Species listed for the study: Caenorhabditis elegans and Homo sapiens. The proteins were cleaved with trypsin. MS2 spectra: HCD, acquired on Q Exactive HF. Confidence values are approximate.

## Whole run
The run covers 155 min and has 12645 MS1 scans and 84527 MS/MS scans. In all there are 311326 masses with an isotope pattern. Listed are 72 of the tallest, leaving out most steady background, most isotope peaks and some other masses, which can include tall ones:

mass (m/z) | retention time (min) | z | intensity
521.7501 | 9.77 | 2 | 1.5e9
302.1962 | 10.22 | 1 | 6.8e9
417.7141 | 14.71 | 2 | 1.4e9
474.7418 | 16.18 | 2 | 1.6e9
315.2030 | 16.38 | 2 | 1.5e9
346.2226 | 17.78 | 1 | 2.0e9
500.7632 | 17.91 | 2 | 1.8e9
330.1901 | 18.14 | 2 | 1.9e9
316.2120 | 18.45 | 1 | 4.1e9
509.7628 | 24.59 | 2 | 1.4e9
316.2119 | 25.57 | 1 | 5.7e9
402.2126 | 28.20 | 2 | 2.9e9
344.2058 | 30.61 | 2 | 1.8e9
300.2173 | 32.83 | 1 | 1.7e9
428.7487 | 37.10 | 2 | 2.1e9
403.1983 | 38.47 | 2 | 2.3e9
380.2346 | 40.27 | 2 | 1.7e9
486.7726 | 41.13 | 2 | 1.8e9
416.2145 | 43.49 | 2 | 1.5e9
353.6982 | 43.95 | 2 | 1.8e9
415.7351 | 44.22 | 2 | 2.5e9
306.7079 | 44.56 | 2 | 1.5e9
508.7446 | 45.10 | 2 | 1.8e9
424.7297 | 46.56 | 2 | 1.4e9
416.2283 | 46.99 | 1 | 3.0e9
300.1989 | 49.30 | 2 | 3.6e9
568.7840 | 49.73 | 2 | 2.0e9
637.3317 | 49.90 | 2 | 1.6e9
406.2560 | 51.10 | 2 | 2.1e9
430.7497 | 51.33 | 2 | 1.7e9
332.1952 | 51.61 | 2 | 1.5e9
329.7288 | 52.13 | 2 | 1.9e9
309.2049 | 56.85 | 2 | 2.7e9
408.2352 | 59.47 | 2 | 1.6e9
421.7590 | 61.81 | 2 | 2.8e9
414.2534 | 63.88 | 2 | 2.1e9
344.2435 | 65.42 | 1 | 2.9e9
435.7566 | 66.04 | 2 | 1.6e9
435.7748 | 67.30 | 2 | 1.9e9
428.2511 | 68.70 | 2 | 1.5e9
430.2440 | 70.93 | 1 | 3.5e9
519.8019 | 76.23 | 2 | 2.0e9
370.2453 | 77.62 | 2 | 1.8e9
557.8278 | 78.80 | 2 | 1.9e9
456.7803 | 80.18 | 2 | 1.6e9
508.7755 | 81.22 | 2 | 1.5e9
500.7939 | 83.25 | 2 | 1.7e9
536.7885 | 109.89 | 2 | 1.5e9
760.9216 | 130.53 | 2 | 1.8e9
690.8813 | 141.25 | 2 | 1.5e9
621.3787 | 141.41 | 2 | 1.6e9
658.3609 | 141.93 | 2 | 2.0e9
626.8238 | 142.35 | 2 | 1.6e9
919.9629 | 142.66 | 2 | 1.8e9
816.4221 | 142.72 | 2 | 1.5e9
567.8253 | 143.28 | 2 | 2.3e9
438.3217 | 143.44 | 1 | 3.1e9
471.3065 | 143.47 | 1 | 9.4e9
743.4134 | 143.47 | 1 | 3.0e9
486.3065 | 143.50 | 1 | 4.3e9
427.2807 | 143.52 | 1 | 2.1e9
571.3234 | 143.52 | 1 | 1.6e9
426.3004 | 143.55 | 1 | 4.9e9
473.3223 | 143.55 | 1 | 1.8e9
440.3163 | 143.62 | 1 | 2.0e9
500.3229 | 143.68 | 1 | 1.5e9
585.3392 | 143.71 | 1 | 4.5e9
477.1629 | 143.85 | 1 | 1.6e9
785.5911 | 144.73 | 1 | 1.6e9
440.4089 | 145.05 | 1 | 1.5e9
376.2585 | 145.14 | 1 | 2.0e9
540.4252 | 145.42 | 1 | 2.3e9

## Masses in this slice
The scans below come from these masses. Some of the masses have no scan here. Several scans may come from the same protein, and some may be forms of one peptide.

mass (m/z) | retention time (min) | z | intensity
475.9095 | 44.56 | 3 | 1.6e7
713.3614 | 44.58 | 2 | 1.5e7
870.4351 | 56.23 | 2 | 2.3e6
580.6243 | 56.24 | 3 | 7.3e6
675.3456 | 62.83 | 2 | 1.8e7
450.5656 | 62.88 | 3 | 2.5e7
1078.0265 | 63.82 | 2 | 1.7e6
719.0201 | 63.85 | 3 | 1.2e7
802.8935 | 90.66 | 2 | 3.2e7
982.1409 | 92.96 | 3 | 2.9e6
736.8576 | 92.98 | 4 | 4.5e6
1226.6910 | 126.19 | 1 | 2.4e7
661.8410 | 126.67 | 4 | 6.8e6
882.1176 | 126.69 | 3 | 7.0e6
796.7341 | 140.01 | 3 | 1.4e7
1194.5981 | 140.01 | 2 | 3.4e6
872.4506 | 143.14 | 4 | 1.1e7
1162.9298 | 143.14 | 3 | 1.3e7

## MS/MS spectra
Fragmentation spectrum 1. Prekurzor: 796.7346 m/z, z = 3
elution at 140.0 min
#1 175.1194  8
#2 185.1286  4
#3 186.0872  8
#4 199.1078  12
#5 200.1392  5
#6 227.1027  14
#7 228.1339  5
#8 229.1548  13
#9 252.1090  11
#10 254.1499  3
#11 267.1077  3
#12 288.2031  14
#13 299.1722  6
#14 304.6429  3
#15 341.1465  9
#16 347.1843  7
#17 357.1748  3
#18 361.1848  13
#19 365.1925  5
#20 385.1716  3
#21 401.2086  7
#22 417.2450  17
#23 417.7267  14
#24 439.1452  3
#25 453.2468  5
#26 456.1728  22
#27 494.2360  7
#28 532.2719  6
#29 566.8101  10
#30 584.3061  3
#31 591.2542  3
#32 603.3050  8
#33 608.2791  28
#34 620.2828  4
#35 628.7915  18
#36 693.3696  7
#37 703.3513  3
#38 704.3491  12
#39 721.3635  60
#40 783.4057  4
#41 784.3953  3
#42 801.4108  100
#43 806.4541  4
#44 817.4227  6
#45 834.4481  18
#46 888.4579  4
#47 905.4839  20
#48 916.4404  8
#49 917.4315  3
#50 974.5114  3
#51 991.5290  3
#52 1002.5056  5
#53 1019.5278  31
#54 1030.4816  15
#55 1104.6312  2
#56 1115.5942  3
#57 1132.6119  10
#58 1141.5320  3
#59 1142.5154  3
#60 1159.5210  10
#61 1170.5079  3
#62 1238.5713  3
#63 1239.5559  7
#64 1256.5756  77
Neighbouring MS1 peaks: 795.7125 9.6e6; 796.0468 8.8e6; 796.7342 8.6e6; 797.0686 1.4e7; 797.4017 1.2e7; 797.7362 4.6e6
Ion assignments:
175.1194,y1
185.1286,int(LA)
186.0872,int(AN)
199.1078,int(PT)
200.1392,int(NL-28)
227.1027,int(PE)
228.1339,int(NL)
252.1090,b2
288.2031,y2
299.1722,int(LAN)
304.6429,b5^2
341.1465,int(PEN)
347.1843,b3-18
357.1748,int(NLE)
361.1848,b6^2
365.1925,b3
385.1716,int(DPTA)
401.2086,y7^2
417.2450,y3
417.7267,b7^2
453.2468,b8^2
456.1728,int(PEND)
494.2360,b4
532.2719,y4
566.8101,b10^2
591.2542,b5-17
603.3050,y5
608.2791,b5
620.2828,y11-17^2
628.7915,y11^2
693.3696,a6
703.3513,b6-18
721.3635,b6
783.4057,y7-18
801.4108,y7
806.4541,a7
817.4227,b7-17
834.4481,b7
888.4579,b8-17
905.4839,b8
916.4404,y8
991.5290,a9
1002.5056,b9-17
1019.5278,b9
1030.4816,y9
1115.5942,b10-17
1132.6119,b10
1159.5210,y10
1238.5713,y11-18
1239.5559,y11-17
1256.5756,y11
ID: HNLENLLANLPENDPTADELR - 0.99
Protein: Nuclear anchorage protein 1 (anc-1, Q9N4M4)

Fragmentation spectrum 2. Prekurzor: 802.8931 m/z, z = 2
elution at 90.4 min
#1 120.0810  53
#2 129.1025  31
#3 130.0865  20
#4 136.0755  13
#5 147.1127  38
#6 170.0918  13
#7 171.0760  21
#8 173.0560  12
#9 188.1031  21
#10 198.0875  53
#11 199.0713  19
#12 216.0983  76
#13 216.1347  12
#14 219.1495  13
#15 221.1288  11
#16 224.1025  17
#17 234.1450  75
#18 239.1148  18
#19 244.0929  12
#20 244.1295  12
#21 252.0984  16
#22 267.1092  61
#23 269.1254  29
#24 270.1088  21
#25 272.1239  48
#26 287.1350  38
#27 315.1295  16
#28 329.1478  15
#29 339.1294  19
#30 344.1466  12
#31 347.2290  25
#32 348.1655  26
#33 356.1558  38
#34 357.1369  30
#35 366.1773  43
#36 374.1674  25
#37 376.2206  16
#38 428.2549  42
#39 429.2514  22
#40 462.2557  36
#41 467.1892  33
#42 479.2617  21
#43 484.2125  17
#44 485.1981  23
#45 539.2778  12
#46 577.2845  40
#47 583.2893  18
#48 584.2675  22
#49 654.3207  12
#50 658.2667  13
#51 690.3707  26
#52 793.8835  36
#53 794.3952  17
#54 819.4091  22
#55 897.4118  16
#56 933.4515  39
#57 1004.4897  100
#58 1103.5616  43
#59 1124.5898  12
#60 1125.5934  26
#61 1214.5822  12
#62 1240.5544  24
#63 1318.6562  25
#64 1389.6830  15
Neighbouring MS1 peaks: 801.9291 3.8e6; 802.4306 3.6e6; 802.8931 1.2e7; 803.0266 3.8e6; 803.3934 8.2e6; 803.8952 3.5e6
Ion assignments:
129.1025,y1-18
130.0865,y1-17
147.1127,y1
188.1031,a2
198.0875,b2-18
199.0713,b2-17
216.0983,b2
216.1347,y2-18
234.1450,y2
244.0929,int(NE)
269.1254,b3-18
270.1088,b3-17
287.1350,b3
315.1295,int(ANE)
344.1466,int(IDD)
347.2290,y3
356.1558,b4-18
357.1369,b4-17
374.1674,b4
462.2557,y4
484.2125,b5-18
485.1981,b5-17
577.2845,y5
583.2893,b6-18
584.2675,b6-17
654.3207,b7-18
690.3707,y6
793.8835,precursor-18^2
819.4091,y7
897.4118,b9-18
933.4515,y8
1004.4897,y9
1103.5616,y10
1214.5822,y11-17
1240.5544,b12-18
1318.6562,y12
1389.6830,y13
ID: QSASQVANEIDDISK - 0.99
Protein: Nuclear anchorage protein 1 (anc-1, Q9N4M4)

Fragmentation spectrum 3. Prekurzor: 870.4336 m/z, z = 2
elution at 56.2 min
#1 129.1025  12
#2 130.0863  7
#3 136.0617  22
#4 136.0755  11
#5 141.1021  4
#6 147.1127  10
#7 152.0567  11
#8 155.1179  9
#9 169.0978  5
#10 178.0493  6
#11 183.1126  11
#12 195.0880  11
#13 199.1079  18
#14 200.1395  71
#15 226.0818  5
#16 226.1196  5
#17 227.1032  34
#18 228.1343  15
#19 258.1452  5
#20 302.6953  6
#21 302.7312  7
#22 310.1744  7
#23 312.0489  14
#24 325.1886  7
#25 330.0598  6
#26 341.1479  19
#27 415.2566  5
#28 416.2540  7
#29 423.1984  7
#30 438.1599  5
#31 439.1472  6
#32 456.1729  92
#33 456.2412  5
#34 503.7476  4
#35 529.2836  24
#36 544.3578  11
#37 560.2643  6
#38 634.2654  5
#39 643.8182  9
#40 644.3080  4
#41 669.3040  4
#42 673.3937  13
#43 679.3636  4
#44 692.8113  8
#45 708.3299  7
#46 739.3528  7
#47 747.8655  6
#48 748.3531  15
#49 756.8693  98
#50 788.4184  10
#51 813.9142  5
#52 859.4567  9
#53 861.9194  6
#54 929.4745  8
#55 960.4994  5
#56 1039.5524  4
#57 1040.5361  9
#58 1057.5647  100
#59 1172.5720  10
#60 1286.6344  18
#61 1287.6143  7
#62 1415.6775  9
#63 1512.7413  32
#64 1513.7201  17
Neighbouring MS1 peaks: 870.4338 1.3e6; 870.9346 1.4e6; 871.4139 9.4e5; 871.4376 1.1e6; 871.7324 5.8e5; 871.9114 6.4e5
Ion assignments:
129.1025,y1-18
130.0863,y1-17
147.1127,y1
199.1079,int(PT)
200.1395,a2
227.1032,int(PE)
228.1343,b2
258.1452,y2-17
325.1886,b3
341.1479,int(PEN)
456.1729,int(PEND)
529.2836,y9^2
544.3578,y4
643.8182,y11^2
673.3937,y5
708.3299,y12^2
747.8655,y13-18^2
748.3531,y13-17^2
756.8693,y13^2
788.4184,y6
859.4567,y7
861.9194,precursor-17^2
960.4994,y8
1039.5524,y9-18
1040.5361,y9-17
1057.5647,y9
1172.5720,y10
1286.6344,y11
1415.6775,y12
1512.7413,y13
ID: NLPENDPTADELRQK - 0.99
Protein: Nuclear anchorage protein 1 (anc-1, Q9N4M4)

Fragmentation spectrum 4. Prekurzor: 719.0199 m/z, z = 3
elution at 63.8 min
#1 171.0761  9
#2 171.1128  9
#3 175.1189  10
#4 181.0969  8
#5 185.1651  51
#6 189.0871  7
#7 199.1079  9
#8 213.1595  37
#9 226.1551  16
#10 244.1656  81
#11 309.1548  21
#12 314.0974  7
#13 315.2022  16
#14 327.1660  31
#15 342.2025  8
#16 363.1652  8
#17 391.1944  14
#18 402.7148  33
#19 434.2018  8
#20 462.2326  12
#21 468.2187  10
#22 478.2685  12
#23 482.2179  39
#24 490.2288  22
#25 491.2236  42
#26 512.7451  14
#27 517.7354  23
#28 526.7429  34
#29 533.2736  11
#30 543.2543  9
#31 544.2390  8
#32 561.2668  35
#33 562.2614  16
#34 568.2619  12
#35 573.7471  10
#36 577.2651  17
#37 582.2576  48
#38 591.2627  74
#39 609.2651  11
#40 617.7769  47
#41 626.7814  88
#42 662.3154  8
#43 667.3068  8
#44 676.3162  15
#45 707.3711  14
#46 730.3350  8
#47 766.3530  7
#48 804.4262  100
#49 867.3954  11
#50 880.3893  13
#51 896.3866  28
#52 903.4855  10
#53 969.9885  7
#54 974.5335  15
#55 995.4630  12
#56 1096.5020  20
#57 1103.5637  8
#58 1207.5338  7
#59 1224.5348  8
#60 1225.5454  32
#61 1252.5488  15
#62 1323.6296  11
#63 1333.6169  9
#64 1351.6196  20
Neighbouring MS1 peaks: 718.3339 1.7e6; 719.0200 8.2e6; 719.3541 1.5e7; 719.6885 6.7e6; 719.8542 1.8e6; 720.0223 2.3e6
Ion assignments:
171.1128,int(AV)
181.0969,int(PT-18)
189.0871,a2
199.1079,int(PT)
226.1551,y2-18
244.1656,y2
309.1548,int(PTQ-18)
314.0974,b3-18
315.2022,y3
327.1660,int(PTQ)
363.1652,int(QYA)
402.7148,y7^2
434.2018,b7^2
478.2685,y4
482.2179,b8-18^2
490.2288,int(PTQY)
491.2236,b8^2
517.7354,b9-18^2
526.7429,b9^2
561.2668,int(PTQYA)
582.2576,b10-18^2
591.2627,b10^2
617.7769,b11-18^2
626.7814,b11^2
667.3068,b12-18^2
676.3162,b12^2
707.3711,y6
730.3350,b6
766.3530,b14-18^2
804.4262,y7
867.3954,b7
903.4855,y8
969.9885,y17^2
974.5335,y9
1103.5637,y10
1252.5488,b11
1323.6296,a12
1333.6169,b12-18
1351.6196,b12
ID: ESDELRHNAEAVPTQYAPK - 0.99
Protein: Nuclear anchorage protein 1 (anc-1, Q9N4M4)

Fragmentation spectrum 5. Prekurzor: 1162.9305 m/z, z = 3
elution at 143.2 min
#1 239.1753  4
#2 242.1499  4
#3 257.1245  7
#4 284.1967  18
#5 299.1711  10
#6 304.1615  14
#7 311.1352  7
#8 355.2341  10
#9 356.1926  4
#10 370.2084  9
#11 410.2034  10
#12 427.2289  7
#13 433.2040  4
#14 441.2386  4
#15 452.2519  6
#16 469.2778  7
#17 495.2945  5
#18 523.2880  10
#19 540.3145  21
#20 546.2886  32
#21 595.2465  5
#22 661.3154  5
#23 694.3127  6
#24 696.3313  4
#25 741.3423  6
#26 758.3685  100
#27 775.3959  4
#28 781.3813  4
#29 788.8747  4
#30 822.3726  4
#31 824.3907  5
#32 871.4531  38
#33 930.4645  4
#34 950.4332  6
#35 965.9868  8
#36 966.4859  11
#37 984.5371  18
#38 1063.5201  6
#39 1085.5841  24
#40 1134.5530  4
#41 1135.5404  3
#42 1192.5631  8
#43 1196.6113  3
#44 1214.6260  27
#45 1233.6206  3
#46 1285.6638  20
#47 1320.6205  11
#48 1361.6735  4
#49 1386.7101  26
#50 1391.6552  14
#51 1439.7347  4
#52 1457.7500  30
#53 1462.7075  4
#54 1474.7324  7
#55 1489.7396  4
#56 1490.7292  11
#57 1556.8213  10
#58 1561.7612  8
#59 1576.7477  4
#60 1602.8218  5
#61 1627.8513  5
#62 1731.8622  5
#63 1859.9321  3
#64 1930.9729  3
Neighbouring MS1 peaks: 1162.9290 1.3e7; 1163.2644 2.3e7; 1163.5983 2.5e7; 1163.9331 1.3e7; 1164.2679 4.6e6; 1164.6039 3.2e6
Ion assignments:
242.1499,int(QL)
257.1245,int(QQ)
284.1967,b3
299.1711,int(IAN)
304.1615,y2
355.2341,b4
356.1926,int(VQQ)
370.2084,int(QQL)
427.2289,y7-18^2
433.2040,y3
452.2519,b5-17
469.2778,b5
523.2880,b6-17
540.3145,b6
546.2886,y4
595.2465,int(PSSDAH)
661.3154,y5
741.3423,y6-17
758.3685,y6
871.4531,y7
930.4645,b18^2
965.9868,b19^2
966.4859,b19^2 iso1
984.5371,y8
1085.5841,y9
1134.5530,b12
1196.6113,y10-18
1214.6260,y10
1233.6206,b13
1285.6638,y11
1361.6735,b14
1386.7101,y12
1439.7347,y13-18
1457.7500,y13
1489.7396,b15
1556.8213,y14
1602.8218,b16
1627.8513,y15
1731.8622,b17
1859.9321,b18
1930.9729,b19
ID: AVIANAPSSDAHVQQLEQAVATAETLIPDLEER - 0.99
Protein: Nuclear anchorage protein 1 (anc-1, Q9N4M4)

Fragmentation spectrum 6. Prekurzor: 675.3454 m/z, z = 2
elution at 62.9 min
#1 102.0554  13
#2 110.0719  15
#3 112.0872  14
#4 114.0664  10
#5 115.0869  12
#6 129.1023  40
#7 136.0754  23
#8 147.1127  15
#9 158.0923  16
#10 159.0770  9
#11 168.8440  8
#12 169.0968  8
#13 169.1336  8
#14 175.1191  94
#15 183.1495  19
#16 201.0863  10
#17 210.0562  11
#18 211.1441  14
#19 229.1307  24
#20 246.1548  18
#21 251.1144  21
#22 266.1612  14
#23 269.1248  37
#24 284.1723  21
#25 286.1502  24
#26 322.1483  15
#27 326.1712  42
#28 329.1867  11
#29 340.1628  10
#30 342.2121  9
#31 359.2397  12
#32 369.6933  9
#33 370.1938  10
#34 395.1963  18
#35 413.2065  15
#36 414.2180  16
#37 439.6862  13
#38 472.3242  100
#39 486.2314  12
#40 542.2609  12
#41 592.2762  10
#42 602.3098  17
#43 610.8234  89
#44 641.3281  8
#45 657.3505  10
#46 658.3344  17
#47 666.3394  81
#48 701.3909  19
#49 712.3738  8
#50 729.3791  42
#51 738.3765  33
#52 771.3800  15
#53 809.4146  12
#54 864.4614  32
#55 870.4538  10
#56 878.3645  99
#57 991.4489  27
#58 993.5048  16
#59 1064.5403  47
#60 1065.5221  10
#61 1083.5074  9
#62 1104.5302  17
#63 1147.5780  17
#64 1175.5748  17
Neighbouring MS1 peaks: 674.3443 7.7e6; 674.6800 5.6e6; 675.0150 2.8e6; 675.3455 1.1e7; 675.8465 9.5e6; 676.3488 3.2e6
Ion assignments:
102.0554,a1
112.0872,imm R-17
136.0754,imm Y
158.0923,y1-17
175.1191,y1
201.0863,int(AE)
229.1307,y2-17
246.1548,y2
269.1248,b2-17
286.1502,b2
340.1628,b3-17
342.2121,y3-17
359.2397,y3
439.6862,b7^2
472.3242,y4
486.2314,b4
602.3098,y10-17^2
610.8234,y10^2
666.3394,precursor-18^2
701.3909,y6
864.4614,y7
878.3645,b7
991.4489,b8
993.5048,y8
1064.5403,y9
1104.5302,b9
1147.5780,a10
1175.5748,b10
ID: ERAEYNDLLAR - 0.99
Protein: Nuclear anchorage protein 1 (anc-1, Q9N4M4)
Probable second peptide in the scan: KEETVAAPLDSAAPVEEHK (3+, m/z 674.35): y1 147.1127, y2 284.1723, y4 542.2609, y5 641.3281, b7 729.3791, y6 738.3765, y7 809.4146

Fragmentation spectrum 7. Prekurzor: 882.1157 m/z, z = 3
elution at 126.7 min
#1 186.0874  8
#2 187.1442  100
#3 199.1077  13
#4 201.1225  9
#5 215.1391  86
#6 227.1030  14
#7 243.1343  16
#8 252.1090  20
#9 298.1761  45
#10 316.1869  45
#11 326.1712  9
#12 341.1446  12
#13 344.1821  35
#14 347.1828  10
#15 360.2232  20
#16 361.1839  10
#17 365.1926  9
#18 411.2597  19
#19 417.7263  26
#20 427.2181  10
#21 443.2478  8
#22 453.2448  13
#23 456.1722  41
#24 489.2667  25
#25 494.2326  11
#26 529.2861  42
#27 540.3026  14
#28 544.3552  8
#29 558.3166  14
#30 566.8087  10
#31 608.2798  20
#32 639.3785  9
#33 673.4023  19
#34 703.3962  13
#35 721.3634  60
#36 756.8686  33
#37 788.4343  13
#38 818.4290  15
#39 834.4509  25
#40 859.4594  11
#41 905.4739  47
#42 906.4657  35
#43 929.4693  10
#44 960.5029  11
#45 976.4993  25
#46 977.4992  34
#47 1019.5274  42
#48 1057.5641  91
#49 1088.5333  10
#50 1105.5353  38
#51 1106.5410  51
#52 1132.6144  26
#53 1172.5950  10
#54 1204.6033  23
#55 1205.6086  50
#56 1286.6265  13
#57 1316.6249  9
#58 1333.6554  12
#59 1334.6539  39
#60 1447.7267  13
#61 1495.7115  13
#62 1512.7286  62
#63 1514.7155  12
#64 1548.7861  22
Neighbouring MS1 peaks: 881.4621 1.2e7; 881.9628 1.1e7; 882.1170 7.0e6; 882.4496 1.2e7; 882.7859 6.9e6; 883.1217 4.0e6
Against scan 1, this peptide measures about 256.14 Da heavier. Recurring here: scan 1's b6^2, b7, b7^2, b8, b8^2, b9, b10 and b10^2. Moved by the same mass, divided by the ion's charge: that scan's y2 to 544.3552 (y4 here), y3 to 673.4023 (y5 here), y5 to 859.4594 (y7 here), y7 to 1057.5641 (y9 here), y7^2 to 529.2861 (y9^2 here).
Ion assignments:
186.0874,int(AN)
199.1077,int(PT)
227.1030,int(PE)
243.1343,int(LE)
252.1090,b2
341.1446,int(PEN)
347.1828,b3-18
361.1839,b6^2
365.1926,b3
417.7263,b7^2
453.2448,b8^2
456.1722,int(PEND)
494.2326,b4
529.2861,y9^2
544.3552,y4
566.8087,b10^2
608.2798,b5
673.4023,y5
721.3634,b6
756.8686,y13^2
788.4343,y6
834.4509,b7
859.4594,y7
905.4739,b8
960.5029,y8
1019.5274,b9
1057.5641,y9
1132.6144,b10
1172.5950,y10
1286.6265,y11
1495.7115,y13-17
1512.7286,y13
ID: HNLENLLANLPENDPTADELRQK - 0.99
Protein: Nuclear anchorage protein 1 (anc-1, Q9N4M4)
Probable second peptide in the scan: TITLEVEASDTIENVK (2+, m/z 881.46): b2 215.1391, b3 316.1869, y3 360.2232, y4 489.2667, b5 558.3166, y6 703.3962, y7 818.4290, y9 976.4993, y10 1105.5353, y11 1204.6033, y12 1333.6554

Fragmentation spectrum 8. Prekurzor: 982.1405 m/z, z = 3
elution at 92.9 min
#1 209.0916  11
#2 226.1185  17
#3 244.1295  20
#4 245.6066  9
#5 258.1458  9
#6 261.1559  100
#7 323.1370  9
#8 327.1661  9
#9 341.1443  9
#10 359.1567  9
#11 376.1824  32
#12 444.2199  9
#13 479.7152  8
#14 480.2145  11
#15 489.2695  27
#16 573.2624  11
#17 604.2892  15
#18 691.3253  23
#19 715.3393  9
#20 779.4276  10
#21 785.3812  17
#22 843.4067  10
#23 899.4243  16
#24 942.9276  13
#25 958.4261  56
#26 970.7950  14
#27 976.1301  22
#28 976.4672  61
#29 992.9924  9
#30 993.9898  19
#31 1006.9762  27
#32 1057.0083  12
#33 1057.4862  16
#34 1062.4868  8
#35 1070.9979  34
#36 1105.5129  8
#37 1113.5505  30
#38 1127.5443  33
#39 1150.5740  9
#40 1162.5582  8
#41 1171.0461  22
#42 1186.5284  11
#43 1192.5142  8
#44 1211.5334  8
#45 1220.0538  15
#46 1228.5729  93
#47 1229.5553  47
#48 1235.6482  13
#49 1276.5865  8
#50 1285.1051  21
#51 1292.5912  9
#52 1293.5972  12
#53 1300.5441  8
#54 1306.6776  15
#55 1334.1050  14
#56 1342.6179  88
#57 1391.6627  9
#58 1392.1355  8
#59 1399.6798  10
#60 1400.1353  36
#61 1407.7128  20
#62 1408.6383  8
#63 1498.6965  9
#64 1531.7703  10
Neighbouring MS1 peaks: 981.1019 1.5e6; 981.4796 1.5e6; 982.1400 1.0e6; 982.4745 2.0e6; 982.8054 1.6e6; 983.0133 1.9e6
Ion assignments:
244.1295,y2-17
261.1559,y2
359.1567,y3-17
376.1824,y3
444.2199,b4
479.7152,b9^2
489.2695,y4
573.2624,b5
604.2892,y5
691.3253,y6
715.3393,b7
785.3812,b14^2
843.4067,b8
899.4243,b16^2
942.9276,b17^2
958.4261,b9
976.1301,precursor-18^3
976.4672,precursor-17^3
993.9898,y17^2
1006.9762,b18^2
1057.4862,b10
1062.4868,b19-17^2
1070.9979,b19^2
1127.5443,b20^2
1162.5582,b21-17^2
1171.0461,b21^2
1186.5284,b11
1220.0538,b22-17^2
1228.5729,b22^2
1276.5865,b23-17^2
1285.1051,b23^2
1334.1050,b24-17^2
1342.6179,b24^2
1531.7703,y13
ID: RSAEEAAQDVENLRNNSQQLSDLDNK - 0.99
Protein: Nuclear anchorage protein 1 (anc-1, Q9N4M4)

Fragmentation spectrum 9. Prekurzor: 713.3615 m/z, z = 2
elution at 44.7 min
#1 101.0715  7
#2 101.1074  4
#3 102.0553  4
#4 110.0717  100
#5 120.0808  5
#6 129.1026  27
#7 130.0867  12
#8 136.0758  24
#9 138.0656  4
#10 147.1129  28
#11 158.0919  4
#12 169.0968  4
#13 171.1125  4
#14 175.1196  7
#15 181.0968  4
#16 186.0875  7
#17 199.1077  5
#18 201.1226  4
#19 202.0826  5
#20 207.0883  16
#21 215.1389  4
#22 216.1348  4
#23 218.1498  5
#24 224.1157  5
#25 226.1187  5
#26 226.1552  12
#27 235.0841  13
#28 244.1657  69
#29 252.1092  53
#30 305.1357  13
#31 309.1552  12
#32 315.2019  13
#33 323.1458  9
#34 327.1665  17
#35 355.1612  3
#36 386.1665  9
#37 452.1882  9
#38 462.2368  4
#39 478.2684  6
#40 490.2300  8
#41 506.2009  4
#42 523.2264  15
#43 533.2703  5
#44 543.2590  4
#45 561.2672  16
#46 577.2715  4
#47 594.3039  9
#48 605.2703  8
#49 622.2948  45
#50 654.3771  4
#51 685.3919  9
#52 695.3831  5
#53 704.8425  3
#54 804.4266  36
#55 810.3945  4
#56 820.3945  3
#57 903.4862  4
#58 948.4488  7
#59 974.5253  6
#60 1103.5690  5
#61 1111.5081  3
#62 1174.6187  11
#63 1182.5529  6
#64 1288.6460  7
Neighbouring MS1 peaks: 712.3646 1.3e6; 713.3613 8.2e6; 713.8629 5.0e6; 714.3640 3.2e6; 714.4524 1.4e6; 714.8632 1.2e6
Compared with scan 4, the neutral mass is about 729.33 Da lighter. Shared peaks include scan 4's y2, y3, y4, y7, y8, y9 and y10. Shifted by that mass: that scan's b11 to 523.2264 (b5 here), b12 to 622.2948 (b6 here).
Ion assignments:
101.0715,imm Q
101.1074,imm K
102.0553,imm E
110.0717,imm H
129.1026,y1-18
130.0867,y1-17
136.0758,imm Y
147.1129,y1
158.0919,int(NA-28)
169.0968,int(AP)
171.1125,int(AV)
181.0968,int(PT-18)
186.0875,int(NA)
199.1077,int(PT)
224.1157,a2
226.1552,y2-18
235.0841,b2-17
244.1657,y2
252.1092,b2
305.1357,b3-18
309.1552,int(PTQ-18)
315.2019,y3
323.1458,b3
327.1665,int(PTQ)
386.1665,int(NAEA)
452.1882,b4
478.2684,y4
490.2300,int(PTQY)
506.2009,b5-17
523.2264,b5
561.2672,int(PTQYA)
605.2703,b6-17
622.2948,b6
704.8425,precursor-17^2
804.4266,y7
820.3945,b8
903.4862,y8
948.4488,b9
974.5253,y9
1103.5690,y10
1111.5081,b10
1174.6187,y11
1182.5529,b11
1288.6460,y12
ID: HNAEAVPTQYAPK - 0.99
Protein: Nuclear anchorage protein 1 (anc-1, Q9N4M4)

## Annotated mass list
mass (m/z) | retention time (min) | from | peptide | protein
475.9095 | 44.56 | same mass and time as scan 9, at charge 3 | HNAEAVPTQYAPK | anc-1
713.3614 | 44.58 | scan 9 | HNAEAVPTQYAPK | anc-1
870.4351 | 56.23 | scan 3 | NLPENDPTADELRQK | anc-1
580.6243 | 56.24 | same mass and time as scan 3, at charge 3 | NLPENDPTADELRQK | anc-1
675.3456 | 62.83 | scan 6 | ERAEYNDLLAR | anc-1
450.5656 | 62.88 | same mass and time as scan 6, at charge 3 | ERAEYNDLLAR | anc-1
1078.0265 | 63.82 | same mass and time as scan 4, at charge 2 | ESDELRHNAEAVPTQYAPK | anc-1
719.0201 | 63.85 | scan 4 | ESDELRHNAEAVPTQYAPK | anc-1
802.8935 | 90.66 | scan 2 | QSASQVANEIDDISK | anc-1
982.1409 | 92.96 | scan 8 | RSAEEAAQDVENLRNNSQQLSDLDNK | anc-1
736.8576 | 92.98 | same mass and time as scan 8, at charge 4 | RSAEEAAQDVENLRNNSQQLSDLDNK | anc-1
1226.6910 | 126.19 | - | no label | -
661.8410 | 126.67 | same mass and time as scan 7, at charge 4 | HNLENLLANLPENDPTADELRQK | anc-1
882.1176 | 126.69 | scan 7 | HNLENLLANLPENDPTADELRQK | anc-1
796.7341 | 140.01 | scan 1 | HNLENLLANLPENDPTADELR | anc-1
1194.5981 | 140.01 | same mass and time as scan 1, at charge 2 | HNLENLLANLPENDPTADELR | anc-1
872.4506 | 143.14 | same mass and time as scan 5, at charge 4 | AVIANAPSSDAHVQQLEQAVATAETLIPDLEER | anc-1
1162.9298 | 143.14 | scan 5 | AVIANAPSSDAHVQQLEQAVATAETLIPDLEER | anc-1

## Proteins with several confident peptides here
- Scans 1, 2, 3, 4, 5, 6, 7, 8 and 9: 9 peptides of Nuclear anchorage protein 1 (anc-1, Q9N4M4). These scans cover residues 3404-3426, 3514-3524, 3569-3587, 3600-3632, 3666-3691 and 3745-3759 of its 8545 residues.